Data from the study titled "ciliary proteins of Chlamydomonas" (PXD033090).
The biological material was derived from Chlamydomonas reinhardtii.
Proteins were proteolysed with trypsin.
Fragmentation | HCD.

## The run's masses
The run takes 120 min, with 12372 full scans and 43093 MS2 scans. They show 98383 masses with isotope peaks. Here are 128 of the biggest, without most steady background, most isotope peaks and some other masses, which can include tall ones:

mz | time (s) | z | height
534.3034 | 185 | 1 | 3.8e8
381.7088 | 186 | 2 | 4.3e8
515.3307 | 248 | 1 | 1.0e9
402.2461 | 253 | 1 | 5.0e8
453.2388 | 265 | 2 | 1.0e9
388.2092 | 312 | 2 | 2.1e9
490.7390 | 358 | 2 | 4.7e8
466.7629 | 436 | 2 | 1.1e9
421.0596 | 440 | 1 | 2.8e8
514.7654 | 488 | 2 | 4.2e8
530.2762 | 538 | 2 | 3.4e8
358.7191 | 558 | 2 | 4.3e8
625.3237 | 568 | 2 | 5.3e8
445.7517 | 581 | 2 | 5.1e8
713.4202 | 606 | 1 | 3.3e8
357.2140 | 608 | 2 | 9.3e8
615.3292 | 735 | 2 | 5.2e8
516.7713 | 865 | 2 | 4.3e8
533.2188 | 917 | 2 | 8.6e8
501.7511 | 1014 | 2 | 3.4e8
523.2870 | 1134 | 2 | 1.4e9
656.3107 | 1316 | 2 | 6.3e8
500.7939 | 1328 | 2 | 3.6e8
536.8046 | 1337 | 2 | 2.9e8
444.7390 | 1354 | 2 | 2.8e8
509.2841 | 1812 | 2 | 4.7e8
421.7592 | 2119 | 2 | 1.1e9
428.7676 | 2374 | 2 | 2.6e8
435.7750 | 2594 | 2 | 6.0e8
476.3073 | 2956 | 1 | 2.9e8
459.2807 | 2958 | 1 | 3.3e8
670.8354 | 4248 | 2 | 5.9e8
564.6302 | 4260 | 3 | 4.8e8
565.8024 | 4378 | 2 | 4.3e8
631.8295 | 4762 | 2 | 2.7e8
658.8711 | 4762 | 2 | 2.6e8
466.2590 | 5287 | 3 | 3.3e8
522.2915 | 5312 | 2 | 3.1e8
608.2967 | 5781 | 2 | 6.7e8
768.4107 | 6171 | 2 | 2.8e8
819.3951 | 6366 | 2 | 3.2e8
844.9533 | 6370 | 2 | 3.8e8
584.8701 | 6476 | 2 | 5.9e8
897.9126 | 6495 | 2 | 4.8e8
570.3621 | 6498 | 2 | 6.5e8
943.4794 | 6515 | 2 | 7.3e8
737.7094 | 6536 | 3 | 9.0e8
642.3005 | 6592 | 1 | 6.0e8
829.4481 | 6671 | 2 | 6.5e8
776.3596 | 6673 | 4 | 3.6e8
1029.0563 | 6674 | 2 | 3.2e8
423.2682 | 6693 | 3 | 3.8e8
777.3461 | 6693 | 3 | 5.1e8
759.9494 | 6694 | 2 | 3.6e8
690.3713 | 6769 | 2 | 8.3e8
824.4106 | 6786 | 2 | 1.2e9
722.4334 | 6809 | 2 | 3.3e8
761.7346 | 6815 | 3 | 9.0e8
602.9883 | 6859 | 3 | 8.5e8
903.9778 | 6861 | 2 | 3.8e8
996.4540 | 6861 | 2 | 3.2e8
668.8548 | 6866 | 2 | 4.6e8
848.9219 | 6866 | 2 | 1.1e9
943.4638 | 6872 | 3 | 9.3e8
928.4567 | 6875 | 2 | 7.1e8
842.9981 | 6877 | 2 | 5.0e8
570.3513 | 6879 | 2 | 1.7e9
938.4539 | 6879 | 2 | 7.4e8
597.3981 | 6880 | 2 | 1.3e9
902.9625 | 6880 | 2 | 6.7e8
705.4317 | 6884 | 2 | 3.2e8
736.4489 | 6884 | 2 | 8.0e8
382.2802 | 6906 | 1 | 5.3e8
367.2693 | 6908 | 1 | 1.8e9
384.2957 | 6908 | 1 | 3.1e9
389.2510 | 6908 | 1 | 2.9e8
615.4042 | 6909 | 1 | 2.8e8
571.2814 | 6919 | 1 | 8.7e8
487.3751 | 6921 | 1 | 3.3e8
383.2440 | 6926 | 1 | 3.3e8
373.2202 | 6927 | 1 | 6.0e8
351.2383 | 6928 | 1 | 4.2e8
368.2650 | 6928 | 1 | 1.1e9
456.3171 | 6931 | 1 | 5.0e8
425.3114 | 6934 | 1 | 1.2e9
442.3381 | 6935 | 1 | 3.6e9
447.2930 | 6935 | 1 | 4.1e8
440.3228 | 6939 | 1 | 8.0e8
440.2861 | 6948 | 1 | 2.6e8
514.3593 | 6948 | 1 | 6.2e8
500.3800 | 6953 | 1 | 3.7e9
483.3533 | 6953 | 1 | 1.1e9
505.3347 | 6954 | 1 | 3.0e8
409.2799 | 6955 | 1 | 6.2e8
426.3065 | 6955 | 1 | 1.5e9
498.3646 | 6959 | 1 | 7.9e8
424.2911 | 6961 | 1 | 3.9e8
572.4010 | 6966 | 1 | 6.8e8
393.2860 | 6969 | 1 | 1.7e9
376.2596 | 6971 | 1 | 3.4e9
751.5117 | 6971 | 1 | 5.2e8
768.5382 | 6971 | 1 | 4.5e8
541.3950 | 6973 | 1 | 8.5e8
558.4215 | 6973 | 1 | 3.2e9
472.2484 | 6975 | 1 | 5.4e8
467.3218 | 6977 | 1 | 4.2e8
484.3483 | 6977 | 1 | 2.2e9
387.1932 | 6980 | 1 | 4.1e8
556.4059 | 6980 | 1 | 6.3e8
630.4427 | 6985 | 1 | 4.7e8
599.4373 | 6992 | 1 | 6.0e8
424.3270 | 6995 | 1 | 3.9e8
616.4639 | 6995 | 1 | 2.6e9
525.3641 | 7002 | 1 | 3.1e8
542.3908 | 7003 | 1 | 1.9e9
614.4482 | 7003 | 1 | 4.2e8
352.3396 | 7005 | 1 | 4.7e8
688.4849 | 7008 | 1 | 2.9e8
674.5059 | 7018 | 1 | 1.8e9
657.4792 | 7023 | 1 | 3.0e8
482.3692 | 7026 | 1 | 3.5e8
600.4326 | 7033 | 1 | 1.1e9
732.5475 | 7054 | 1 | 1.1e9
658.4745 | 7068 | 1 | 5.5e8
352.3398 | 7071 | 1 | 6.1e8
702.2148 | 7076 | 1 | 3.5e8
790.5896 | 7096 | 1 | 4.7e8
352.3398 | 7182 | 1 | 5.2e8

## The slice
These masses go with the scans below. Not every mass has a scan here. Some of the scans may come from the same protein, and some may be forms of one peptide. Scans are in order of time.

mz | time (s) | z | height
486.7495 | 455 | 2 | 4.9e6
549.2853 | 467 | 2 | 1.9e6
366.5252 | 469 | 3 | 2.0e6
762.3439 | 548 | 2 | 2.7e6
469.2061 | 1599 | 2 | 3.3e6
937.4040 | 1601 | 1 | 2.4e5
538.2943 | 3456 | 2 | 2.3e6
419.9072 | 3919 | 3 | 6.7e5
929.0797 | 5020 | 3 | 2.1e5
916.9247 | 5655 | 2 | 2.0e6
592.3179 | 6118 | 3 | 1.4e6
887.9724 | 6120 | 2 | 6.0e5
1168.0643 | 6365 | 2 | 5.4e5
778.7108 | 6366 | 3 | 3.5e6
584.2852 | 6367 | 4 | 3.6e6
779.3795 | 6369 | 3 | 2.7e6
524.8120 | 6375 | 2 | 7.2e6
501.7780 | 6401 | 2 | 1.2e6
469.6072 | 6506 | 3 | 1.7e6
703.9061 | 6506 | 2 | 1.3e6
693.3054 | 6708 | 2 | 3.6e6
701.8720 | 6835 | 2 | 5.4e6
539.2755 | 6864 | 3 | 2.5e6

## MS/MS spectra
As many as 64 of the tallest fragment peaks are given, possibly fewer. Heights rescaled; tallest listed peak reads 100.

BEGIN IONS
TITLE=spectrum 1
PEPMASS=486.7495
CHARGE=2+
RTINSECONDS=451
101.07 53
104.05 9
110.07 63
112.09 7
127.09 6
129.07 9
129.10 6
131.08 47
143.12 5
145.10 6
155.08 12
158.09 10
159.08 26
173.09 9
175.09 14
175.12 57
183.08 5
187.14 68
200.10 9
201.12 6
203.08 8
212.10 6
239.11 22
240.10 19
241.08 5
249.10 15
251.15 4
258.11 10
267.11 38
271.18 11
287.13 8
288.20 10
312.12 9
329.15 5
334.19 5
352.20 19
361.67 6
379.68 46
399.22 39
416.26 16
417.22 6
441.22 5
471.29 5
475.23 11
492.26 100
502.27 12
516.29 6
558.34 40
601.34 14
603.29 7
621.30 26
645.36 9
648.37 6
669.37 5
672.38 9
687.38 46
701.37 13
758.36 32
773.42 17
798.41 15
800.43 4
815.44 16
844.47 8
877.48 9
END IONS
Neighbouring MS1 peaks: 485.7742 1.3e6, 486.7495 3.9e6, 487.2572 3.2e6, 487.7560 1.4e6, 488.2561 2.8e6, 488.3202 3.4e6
Ion assignments:
- imm. H, 110.07
- imm. R-NH3, 112.09
- y1-NH3+, 158.09
- y1+, 175.12
- a2+, 187.14
- b3-H2O+, 334.19
- b3+, 352.20
- y6++, 379.68
- y4-NH3+, 475.23
- y4+, 492.26
- y5-H2O+, 603.29
- y5+, 621.30
- y6+, 758.36
Plausible peptides: {"TIHEPGYR": "95%"}
Protein: Dynein axonemal heavy chain 7 (CHLRE_02g141606v5, A0A2K3E486)

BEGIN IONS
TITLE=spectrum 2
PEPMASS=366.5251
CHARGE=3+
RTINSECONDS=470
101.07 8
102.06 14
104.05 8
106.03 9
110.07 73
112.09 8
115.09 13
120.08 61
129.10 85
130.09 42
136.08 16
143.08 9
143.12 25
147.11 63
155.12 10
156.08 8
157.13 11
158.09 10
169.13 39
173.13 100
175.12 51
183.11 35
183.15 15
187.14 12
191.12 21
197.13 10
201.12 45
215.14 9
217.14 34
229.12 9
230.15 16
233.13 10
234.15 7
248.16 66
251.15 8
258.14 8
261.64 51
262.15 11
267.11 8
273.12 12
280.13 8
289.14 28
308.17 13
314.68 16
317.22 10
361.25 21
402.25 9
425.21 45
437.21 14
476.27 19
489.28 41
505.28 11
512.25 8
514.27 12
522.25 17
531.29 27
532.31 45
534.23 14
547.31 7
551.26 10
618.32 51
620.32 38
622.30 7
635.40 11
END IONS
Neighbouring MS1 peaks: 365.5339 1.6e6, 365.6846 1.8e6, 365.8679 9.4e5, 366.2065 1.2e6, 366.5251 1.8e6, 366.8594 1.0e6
Ion assignments:
- imm. E, 102.06
- imm. H, 110.07
- y1-H2O+, 129.10
- y1-NH3+, 130.09
- a2+, 143.12
- y1+, 147.11
- y2-H2O+, 230.15
- y2+, 248.16
- b3+, 308.17
- y3+, 361.25
- b4+, 437.21
- y4+, 476.27
- y9-NH3++, 512.25
- b5-NH3+, 534.23
- y5+, 547.31
- b5+, 551.26
- b6+, 622.30
Plausible peptides: {"GLHENADITK": "99%"}
Protein: Dynein axonemal heavy chain 7 (CHLRE_02g141606v5, A0A2K3E486)

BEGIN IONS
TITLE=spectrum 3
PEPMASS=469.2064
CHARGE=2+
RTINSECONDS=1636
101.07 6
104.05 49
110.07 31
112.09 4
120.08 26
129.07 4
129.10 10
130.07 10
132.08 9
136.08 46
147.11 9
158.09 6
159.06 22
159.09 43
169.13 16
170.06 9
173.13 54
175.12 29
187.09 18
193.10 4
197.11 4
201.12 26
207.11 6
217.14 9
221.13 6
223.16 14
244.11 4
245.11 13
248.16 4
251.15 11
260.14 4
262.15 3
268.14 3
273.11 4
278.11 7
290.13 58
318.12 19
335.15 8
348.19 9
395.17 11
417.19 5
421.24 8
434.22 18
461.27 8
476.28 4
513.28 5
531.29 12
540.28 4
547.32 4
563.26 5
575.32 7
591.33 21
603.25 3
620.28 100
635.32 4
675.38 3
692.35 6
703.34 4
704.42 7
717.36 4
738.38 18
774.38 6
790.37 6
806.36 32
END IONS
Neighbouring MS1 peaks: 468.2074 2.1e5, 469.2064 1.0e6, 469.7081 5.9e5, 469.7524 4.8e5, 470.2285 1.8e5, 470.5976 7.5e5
Ion assignments:
- imm. M, 104.05
- imm. R-NH3, 112.09
- y1-NH3+, 158.09
- imm. W, 159.09
- y1+, 175.12
- internal WG, 244.11
- a2+, 290.13
- b2+, 318.12
- y2+, 335.15
- y6-NH3++, 395.17
- y3-NH3+, 417.19
- y3+, 434.22
- y4+, 563.26
- b5+, 603.25
- y5+, 620.28
- y6+, 806.36
Plausible peptides: {"MWGEVC(cam)R": "99%"}
Protein: Dynein axonemal heavy chain 7 (CHLRE_02g141606v5, A0A2K3E486)
Another precursor seems to contribute: SLYNLGGSK/2 at m/z 469.75, with y1+ 147.11, b2+ 201.12, y4+ 348.19, y5+ 461.27, y6+ 575.32, y7+ 738.38

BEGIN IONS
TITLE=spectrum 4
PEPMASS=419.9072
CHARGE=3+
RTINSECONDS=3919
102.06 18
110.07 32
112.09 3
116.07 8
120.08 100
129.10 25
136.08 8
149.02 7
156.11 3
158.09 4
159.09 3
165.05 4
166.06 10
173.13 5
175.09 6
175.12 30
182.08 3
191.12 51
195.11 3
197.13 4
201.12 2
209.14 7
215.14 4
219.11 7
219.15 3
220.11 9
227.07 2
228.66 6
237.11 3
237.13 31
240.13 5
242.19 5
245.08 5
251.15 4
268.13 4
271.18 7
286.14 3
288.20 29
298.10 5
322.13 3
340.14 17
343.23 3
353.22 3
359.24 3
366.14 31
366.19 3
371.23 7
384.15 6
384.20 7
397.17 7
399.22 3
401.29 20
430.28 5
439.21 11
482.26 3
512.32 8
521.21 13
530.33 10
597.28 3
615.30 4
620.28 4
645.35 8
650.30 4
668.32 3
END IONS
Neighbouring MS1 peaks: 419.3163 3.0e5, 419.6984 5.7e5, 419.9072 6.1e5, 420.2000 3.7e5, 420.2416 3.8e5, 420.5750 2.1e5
Ion assignments:
- imm. E, 102.06
- imm. R-NH3, 112.09
- y1-NH3+, 158.09
- y1+, 175.12
- b2+, 242.19
- y2-NH3+, 271.18
- y2+, 288.20
- a3+, 343.23
- b3-H2O+, 353.22
- b3+, 371.23
- y3+, 401.29
- y4-H2O+, 512.32
- y4+, 530.33
- y5+, 645.35
Plausible peptides: {"LKEIEDEILR": "99%"}
Protein: Dynein axonemal heavy chain 7 (CHLRE_02g141606v5, A0A2K3E486)

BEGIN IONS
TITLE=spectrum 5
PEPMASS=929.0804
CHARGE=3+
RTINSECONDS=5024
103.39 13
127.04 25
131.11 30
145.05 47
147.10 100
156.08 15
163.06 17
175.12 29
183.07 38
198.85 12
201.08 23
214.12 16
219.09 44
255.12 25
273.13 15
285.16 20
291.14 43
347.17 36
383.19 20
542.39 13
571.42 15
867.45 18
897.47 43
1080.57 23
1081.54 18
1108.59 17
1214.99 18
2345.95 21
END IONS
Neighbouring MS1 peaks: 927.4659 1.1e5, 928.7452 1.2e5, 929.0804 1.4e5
Ion assignments: none made
Plausible peptides: no reliable match

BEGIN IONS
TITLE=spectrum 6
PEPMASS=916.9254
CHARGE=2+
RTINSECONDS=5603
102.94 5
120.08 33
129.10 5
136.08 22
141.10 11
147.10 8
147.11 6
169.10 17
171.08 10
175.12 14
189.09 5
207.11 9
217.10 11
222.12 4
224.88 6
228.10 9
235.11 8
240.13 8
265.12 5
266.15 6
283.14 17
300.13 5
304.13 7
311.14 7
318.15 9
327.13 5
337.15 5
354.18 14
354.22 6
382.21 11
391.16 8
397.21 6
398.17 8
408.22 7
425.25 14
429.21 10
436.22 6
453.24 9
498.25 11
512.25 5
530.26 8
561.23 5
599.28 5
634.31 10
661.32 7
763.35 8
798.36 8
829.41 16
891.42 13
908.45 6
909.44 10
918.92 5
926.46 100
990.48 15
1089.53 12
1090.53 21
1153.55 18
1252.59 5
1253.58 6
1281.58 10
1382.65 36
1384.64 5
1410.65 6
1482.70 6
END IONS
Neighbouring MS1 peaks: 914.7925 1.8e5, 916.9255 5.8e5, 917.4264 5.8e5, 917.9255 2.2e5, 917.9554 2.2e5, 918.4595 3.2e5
Ion assignments:
- imm. F, 120.08
- y1-H2O+, 129.10
- imm. Y, 136.08
- y1+, 147.11
- a2+, 207.11
- b2-H2O+, 217.10
- b2+, 235.11
- internal PPA, 266.15
- b3-H2O+, 318.15
- y3+, 397.21
- internal YPPA, 429.21
- y4+, 498.25
- internal PPAYT, 530.26
- y5+, 661.32
- y7+, 829.41
- y8-H2O+, 908.45
- y8-NH3+, 909.44
- y8+, 926.46
- y10+, 1252.59
- y10+ M+1, 1253.58
- y12+, 1410.65
Plausible peptides: {"FSTSGTYYPPAYTSYK": "99%"}
Protein: Dynein axonemal heavy chain 7 (CHLRE_02g141606v5, A0A2K3E486)

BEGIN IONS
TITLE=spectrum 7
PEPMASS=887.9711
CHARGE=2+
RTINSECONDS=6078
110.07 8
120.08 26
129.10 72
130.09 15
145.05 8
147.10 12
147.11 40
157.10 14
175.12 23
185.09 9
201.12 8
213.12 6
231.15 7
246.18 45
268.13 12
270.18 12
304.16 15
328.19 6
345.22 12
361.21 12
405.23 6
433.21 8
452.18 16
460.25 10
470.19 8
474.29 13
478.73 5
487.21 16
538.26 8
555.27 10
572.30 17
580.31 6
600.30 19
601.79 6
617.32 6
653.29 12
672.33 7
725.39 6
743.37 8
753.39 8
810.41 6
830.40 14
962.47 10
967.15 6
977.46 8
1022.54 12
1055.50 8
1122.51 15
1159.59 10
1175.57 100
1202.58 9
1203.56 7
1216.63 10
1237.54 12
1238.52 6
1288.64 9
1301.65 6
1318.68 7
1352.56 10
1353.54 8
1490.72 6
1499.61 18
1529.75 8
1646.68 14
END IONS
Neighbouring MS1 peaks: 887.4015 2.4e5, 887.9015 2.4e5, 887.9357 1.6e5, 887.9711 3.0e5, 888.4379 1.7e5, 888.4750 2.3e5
Ion assignments:
- imm. H, 110.07
- imm. F, 120.08
- a2+, 129.10
- y1-NH3+, 130.09
- y1+, 147.11
- b2+, 157.10
- y2+, 246.18
- b3+, 270.18
- internal VLD, 328.19
- y3+, 361.21
- y4+, 474.29
- y10++, 580.31
- y11-NH3++, 600.30
- b12++, 601.79
- b8+, 753.39
- y9+, 1022.54
- b11+, 1055.50
- b12+, 1202.58
- y11+, 1216.63
- b13+, 1301.65
- b15+, 1529.75
Plausible peptides: {"GVLSTTGHSTNFVLDVK": "99%"}
Protein: Dynein axonemal heavy chain 7 (CHLRE_02g141606v5, A0A2K3E486)

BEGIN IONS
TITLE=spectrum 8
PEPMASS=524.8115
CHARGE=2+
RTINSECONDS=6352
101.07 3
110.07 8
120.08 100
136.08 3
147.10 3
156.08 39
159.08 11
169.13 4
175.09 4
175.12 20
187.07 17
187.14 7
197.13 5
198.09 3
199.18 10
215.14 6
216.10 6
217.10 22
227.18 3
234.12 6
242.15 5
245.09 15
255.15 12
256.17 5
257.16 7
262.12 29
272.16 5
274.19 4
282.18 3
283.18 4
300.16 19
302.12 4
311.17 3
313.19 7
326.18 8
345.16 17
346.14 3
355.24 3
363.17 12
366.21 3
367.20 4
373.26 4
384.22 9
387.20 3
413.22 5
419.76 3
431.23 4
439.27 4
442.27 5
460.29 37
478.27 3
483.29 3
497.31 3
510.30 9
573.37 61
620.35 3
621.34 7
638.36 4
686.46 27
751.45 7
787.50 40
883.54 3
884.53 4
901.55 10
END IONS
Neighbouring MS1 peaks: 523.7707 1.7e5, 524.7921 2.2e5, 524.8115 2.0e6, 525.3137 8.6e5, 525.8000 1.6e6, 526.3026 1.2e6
Ion assignments:
- imm. F, 120.08
- y1+, 175.12
- internal TL-CO, 187.14
- internal TL-H2O, 197.13
- internal NT-H2O, 198.09
- internal LL-CO, 199.18
- internal TL, 215.14
- internal NT, 216.10
- internal LL, 227.18
- a2+, 234.12
- b2-NH3+, 245.09
- y2-NH3+, 257.16
- b2+, 262.12
- y2+, 274.19
- b3-H2O+, 345.16
- b3-NH3+, 346.14
- b3+, 363.17
- y3+, 373.26
- y4+, 460.29
- y5+, 573.37
- y6+, 686.46
- y7+, 787.50
- y8-H2O+, 883.54
- y8-NH3+, 884.53
- y8+, 901.55
Plausible peptides: {"FNTLLSVVR": "99%"}
Protein: Dynein axonemal heavy chain 7 (CHLRE_02g141606v5, A0A2K3E486)

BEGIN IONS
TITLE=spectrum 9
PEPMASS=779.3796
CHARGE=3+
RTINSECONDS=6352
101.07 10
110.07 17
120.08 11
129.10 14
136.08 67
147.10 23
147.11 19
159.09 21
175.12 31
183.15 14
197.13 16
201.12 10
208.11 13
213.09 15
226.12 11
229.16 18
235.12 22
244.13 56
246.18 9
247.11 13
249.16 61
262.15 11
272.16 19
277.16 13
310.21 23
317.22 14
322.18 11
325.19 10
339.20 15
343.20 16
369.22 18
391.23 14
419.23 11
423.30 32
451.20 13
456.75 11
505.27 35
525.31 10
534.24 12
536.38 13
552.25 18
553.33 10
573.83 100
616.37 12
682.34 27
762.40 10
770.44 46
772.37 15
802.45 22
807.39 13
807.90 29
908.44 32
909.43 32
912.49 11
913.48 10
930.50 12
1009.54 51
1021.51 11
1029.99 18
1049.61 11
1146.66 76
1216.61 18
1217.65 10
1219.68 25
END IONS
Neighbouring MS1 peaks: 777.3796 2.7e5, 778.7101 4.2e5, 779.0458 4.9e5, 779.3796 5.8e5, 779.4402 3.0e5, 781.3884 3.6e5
Ion assignments:
- imm. Q, 101.07
- imm. H, 110.07
- imm. Y, 136.08
- imm. W, 159.09
- y1+, 175.12
- a2+, 249.16
- y2+, 262.15
- b2+, 277.16
- internal QLP, 339.20
- y5+, 682.34
- y13++, 807.39
- y13++ M+1, 807.90
- y7+, 908.44
- y7+ M+1, 909.43
Plausible peptides: {"IYDSLEPHTEQLPEPWHSR with an M+2 precursor": "85%", "other": "15%"}
Protein: Dynein axonemal heavy chain 7 (CHLRE_02g141606v5, A0A2K3E486)

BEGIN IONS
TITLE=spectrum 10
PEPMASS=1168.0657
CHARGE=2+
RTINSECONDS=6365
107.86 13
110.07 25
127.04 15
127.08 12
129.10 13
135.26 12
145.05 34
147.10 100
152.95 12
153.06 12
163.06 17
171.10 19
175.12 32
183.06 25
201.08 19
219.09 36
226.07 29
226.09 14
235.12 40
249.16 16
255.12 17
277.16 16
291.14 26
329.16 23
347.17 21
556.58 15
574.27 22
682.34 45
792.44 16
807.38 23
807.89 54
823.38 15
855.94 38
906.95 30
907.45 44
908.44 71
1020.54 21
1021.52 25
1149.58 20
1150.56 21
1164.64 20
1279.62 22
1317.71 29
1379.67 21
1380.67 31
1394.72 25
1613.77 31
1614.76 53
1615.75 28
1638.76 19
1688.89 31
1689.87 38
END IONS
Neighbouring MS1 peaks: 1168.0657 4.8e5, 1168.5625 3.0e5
Ion assignments:
- imm. H, 110.07
- y1+, 175.12
- a2+, 249.16
- b2+, 277.16
- y5+, 682.34
- y13++, 807.38
- y13++ M+1, 807.89
- y7+, 908.44
- y8+, 1021.52
- y9+, 1149.58
- y11+, 1379.67
- y11+ M+1, 1380.67
- y13+, 1613.77
- y13+ M+1, 1614.76
Plausible peptides: {"IYDSLEPHTEQLPEPWHSR with an M+1 precursor": "85%", "IYDSLEPHTEQ(deam)LPEPWHSR": "5%"}
The 1 Da shift has two readings: isotope or deamidation.
Protein: Dynein axonemal heavy chain 7 (CHLRE_02g141606v5, A0A2K3E486)

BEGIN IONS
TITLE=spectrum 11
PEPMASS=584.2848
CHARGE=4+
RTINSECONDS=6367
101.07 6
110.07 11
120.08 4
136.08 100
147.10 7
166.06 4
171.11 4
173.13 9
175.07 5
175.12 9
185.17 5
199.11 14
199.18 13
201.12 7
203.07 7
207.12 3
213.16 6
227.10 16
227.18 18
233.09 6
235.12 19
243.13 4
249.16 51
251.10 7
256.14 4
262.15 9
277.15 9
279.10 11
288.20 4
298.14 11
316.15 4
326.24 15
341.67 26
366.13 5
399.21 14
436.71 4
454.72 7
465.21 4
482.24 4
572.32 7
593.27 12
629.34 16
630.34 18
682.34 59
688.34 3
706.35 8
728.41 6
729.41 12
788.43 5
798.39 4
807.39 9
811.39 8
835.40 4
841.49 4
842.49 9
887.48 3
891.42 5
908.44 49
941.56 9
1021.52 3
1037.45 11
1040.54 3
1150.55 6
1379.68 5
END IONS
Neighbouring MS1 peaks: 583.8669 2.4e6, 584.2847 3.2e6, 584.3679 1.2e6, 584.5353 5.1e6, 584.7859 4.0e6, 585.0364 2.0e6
Ion assignments:
- imm. Q, 101.07
- imm. H, 110.07
- imm. Y, 136.08
- internal SL-CO, 173.13
- internal DS-CO, 175.07
- y1+, 175.12
- internal EP-CO, 199.11
- internal SL, 201.12
- internal DS, 203.07
- internal PH-CO, 207.12
- internal EP, 227.10
- internal PH, 235.12
- internal LE, 243.13
- a2+, 249.16
- internal YD-CO, 251.10
- y2+, 262.15
- b2+, 277.15
- internal YD, 279.10
- internal DSL-H2O, 298.14
- internal DSL, 316.15
- y5++, 341.67
- internal YDS, 366.13
- y3+, 399.21
- y7++, 454.72
- internal EPHT, 465.21
- internal PHTEQ, 593.27
- y5+, 682.34
- internal PHTEQL, 706.35
- y13-H2O++, 798.39
- y13++, 807.39
- y6+, 811.39
- y7-NH3+, 891.42
- y7+, 908.44
- y8+, 1021.52
- y11+, 1379.68
Plausible peptides: {"IYDSLEPHTEQLPEPWHSR": "99%"}
Protein: Dynein axonemal heavy chain 7 (CHLRE_02g141606v5, A0A2K3E486)
Another precursor seems to contribute: LIVLVGPSGVGR/2 at m/z 583.87, with b2+ 227.18, b3+ 326.24, y6+ 572.32, y7+ 629.34, y8+ 728.41, y9+ 841.49

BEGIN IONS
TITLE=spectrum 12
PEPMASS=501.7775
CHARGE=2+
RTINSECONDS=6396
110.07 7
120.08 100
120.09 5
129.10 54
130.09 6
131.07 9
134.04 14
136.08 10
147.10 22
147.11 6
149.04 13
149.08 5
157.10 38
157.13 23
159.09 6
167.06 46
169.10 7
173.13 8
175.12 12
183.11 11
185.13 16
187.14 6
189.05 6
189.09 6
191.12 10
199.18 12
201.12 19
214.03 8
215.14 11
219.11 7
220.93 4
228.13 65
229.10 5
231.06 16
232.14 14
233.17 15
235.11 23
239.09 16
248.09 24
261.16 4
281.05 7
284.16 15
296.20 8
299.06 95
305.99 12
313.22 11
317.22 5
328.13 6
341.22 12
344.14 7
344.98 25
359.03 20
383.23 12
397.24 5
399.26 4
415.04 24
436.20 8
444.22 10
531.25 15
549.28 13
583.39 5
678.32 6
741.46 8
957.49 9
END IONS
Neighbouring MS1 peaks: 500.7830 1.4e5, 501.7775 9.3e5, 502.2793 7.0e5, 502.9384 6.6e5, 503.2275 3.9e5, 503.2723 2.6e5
Ion assignments:
- a2+, 129.10
- y1+, 134.04
- b2+, 157.10
- b3+, 228.13
- y2-NH3+, 231.06
- y2+, 248.09
- a4+, 313.22
- b4+, 341.22
- y3-NH3+, 344.14
- internal ALIT, 399.26
Plausible peptides: {"GVALITSLND": "80%", "other": "20%"}
Protein: Dynein axonemal heavy chain 7 (CHLRE_02g141606v5, A0A2K3E486), if the peptide is right

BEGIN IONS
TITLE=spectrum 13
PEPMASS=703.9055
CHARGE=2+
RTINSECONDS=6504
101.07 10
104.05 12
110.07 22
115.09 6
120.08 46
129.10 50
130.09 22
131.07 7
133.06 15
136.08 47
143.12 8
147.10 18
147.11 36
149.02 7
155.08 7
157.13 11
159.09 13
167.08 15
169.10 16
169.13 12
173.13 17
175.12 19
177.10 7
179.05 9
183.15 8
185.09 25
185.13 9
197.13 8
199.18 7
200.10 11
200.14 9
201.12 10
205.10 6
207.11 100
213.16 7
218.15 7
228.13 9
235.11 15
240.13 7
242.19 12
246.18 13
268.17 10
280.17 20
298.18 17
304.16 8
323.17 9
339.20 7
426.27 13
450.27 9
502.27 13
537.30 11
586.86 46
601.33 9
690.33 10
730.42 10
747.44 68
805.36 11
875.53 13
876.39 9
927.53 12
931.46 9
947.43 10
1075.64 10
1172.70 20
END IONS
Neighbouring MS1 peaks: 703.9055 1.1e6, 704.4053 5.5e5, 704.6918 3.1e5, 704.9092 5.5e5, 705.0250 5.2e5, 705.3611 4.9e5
Ion assignments:
- imm. F, 120.08
- y1-H2O+, 129.10
- y1-NH3+, 130.09
- imm. Y, 136.08
- y1+, 147.11
- internal PS-H2O, 167.08
- internal SL-CO, 173.13
- internal PS, 185.09
- internal SL, 201.12
- a2+, 207.11
- b2+, 235.11
- internal LK, 242.19
- y2+, 246.18
- internal PLG, 268.17
- internal PSL-H2O, 280.17
- internal PSL, 298.18
- a3+, 304.16
- internal PLGA, 339.20
- internal PSLK, 426.27
- internal PLGAY, 502.27
- y5+, 537.30
- y11++, 586.86
- internal PLGAYV, 601.33
- y7-NH3+, 730.42
- y7+, 747.44
- y8+, 875.53
- b9+, 927.53
- y10+, 1075.64
- y11+, 1172.70
Plausible peptides: {"SFPSLKPLGAYVK": "99%"}
Protein: Dynein axonemal heavy chain 7 (CHLRE_02g141606v5, A0A2K3E486)

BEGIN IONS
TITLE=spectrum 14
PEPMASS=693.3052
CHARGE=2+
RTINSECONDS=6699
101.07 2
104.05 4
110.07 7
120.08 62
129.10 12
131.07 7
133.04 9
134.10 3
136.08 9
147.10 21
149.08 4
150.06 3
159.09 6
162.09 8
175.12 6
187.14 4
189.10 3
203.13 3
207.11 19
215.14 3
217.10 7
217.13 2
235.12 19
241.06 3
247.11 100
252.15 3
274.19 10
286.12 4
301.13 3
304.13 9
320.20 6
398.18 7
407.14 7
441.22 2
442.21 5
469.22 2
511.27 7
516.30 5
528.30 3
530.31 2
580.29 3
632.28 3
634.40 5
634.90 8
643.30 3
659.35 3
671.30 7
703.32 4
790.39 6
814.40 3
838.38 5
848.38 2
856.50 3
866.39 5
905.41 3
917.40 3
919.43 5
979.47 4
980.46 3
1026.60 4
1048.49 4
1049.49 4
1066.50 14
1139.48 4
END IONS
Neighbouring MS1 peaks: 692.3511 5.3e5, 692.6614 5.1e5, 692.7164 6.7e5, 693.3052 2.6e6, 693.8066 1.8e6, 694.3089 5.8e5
Ion assignments:
- imm. M, 104.05
- imm. H, 110.07
- imm. F, 120.08
- imm. C(cam), 133.04
- imm. Y, 136.08
- y1+, 150.06
- a2+, 207.11
- b2-H2O+, 217.10
- internal PH, 235.12
- y2+, 247.11
- internal HY, 301.13
- b3-H2O+, 304.13
- internal PHY, 398.18
- y3+, 407.14
- a4+, 441.22
- b4+, 469.22
- internal PHYL, 511.27
- internal PHYLC(cam), 671.30
- b6+, 703.32
- b7-H2O+, 848.38
- b7+, 866.39
- y7+, 917.40
- b8+, 979.47
Plausible peptides: {"FSSFPHYLC(cam)PM": "99%"}
Protein: Dynein axonemal heavy chain 7 (CHLRE_02g141606v5, A0A2K3E486)

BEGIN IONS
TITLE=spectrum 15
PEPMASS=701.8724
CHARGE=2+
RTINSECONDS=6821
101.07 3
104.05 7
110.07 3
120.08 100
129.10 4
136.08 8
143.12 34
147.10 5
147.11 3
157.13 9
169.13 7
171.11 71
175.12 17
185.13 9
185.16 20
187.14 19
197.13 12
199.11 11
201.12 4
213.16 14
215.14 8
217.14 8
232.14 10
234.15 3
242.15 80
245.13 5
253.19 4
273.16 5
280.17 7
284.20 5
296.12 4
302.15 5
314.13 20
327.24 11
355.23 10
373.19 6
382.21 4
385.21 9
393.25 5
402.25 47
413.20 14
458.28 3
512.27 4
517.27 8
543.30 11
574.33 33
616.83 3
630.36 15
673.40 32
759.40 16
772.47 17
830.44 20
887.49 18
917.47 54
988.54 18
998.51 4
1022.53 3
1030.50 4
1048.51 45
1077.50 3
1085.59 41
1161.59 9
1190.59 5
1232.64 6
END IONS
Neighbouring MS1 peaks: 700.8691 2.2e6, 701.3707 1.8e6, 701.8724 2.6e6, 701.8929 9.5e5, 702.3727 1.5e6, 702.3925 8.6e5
Ion assignments:
- imm. M, 104.05
- a2+, 143.12
- internal LA-CO, 157.13
- b2+, 171.11
- y1+, 175.12
- internal LA, 185.13
- internal LM-CO, 217.14
- y2+, 232.14
- b3+, 242.15
- internal LM, 245.13
- a4+, 327.24
- b4+, 355.23
- y4+, 402.25
- y6+, 630.36
- y7+, 759.40
- y8+, 830.44
- y9+, 917.47
- y10-H2O+, 1030.50
- y10+, 1048.51
- y11+, 1161.59
Plausible peptides: {"GLALMSAELDGIGR": "99%"}
Protein: Dynein axonemal heavy chain 7 (CHLRE_02g141606v5, A0A2K3E486)

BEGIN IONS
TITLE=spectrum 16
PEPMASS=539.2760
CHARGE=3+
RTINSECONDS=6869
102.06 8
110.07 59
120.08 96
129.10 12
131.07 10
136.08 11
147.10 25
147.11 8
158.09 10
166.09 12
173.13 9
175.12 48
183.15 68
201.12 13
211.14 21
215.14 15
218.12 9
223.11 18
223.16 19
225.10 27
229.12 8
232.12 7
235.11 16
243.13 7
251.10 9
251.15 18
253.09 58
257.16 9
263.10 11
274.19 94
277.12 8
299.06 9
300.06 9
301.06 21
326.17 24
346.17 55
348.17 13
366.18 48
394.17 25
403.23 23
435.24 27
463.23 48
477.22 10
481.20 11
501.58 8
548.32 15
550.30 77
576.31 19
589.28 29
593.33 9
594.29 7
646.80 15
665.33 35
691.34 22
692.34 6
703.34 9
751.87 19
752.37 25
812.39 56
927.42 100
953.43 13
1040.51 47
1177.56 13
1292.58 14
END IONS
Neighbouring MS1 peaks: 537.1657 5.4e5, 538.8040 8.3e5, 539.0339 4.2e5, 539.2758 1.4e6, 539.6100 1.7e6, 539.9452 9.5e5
Ion assignments:
- imm. E, 102.06
- imm. H, 110.07
- imm. F, 120.08
- y1-NH3+, 158.09
- y1+, 175.12
- a2+, 183.15
- internal ID-CO, 201.12
- b2+, 211.14
- internal HI-CO, 223.16
- internal DH-CO, 225.10
- internal ID, 229.12
- internal DF-CO, 235.11
- internal HI, 251.15
- internal DH, 253.09
- y2-NH3+, 257.16
- internal DF, 263.10
- y2+, 274.19
- internal FE, 277.12
- internal PID, 326.17
- internal IDH, 366.18
- y3+, 403.23
- internal PIDH, 463.23
- internal DHID, 481.20
- y12+++, 501.58
- a5+, 548.32
- y4+, 550.30
- b5+, 576.31
- y9++, 589.28
- y10++, 646.80
- y5+, 665.33
- internal PIDHID, 691.34
- y11++, 703.34
- y12++, 751.87
- y12++ M+1, 752.37
- y6+, 812.39
- y7+, 927.42
- y8+, 1040.51
- y9+, 1177.56
- y10+, 1292.58
Plausible peptides: {"IPIDHIDFDFEVR": "99%"}
Protein: Dynein axonemal heavy chain 7 (CHLRE_02g141606v5, A0A2K3E486)

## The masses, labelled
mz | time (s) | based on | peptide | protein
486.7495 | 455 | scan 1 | TIHEPGYR | Dynein axonemal heavy chain 7 (A0A2K3E486)
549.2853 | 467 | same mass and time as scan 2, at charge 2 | GLHENADITK | Dynein axonemal heavy chain 7 (A0A2K3E486)
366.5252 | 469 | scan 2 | GLHENADITK | Dynein axonemal heavy chain 7 (A0A2K3E486)
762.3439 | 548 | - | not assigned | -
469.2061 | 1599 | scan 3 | MWGEVC(cam)R | Dynein axonemal heavy chain 7 (A0A2K3E486)
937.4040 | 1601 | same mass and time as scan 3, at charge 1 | MWGEVC(cam)R | Dynein axonemal heavy chain 7 (A0A2K3E486)
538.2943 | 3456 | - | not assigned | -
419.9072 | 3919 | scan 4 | LKEIEDEILR | Dynein axonemal heavy chain 7 (A0A2K3E486)
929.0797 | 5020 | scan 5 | not assigned | -
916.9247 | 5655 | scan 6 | FSTSGTYYPPAYTSYK | Dynein axonemal heavy chain 7 (A0A2K3E486)
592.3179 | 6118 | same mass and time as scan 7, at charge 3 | GVLSTTGHSTNFVLDVK | Dynein axonemal heavy chain 7 (A0A2K3E486)
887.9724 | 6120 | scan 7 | GVLSTTGHSTNFVLDVK | Dynein axonemal heavy chain 7 (A0A2K3E486)
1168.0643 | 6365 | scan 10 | IYDSLEPHTEQLPEPWHSR with an M+1 precursor | Dynein axonemal heavy chain 7 (A0A2K3E486)
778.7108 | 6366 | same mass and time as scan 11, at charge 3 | IYDSLEPHTEQLPEPWHSR | Dynein axonemal heavy chain 7 (A0A2K3E486)
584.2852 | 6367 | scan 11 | IYDSLEPHTEQLPEPWHSR | Dynein axonemal heavy chain 7 (A0A2K3E486)
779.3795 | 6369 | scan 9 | IYDSLEPHTEQLPEPWHSR with an M+2 precursor | Dynein axonemal heavy chain 7 (A0A2K3E486)
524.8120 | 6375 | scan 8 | FNTLLSVVR | Dynein axonemal heavy chain 7 (A0A2K3E486)
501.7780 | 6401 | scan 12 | GVALITSLND (uncertain) | Dynein axonemal heavy chain 7 (A0A2K3E486), if the peptide is right
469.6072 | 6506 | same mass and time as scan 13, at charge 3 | SFPSLKPLGAYVK | Dynein axonemal heavy chain 7 (A0A2K3E486)
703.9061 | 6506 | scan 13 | SFPSLKPLGAYVK | Dynein axonemal heavy chain 7 (A0A2K3E486)
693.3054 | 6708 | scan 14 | FSSFPHYLC(cam)PM | Dynein axonemal heavy chain 7 (A0A2K3E486)
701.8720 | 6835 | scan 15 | GLALMSAELDGIGR | Dynein axonemal heavy chain 7 (A0A2K3E486)
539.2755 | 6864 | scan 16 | IPIDHIDFDFEVR | Dynein axonemal heavy chain 7 (A0A2K3E486)

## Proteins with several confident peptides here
- Scans 1, 2, 3, 4, 6, 7, 8, 9, 10, 11, 13, 14, 15 and 16: 12 peptides of Dynein axonemal heavy chain 7 (CHLRE_02g141606v5, A0A2K3E486). These scans cover residues 3269-3278, 3454-3460, 3487-3505, 3794-3817, 3836-3845, 3919-3927, 3939-3952, 3967-3979, 4025-4037, 4095-4105 and 4113-4129 of its 4152 residues. Scan 12 may belong here too.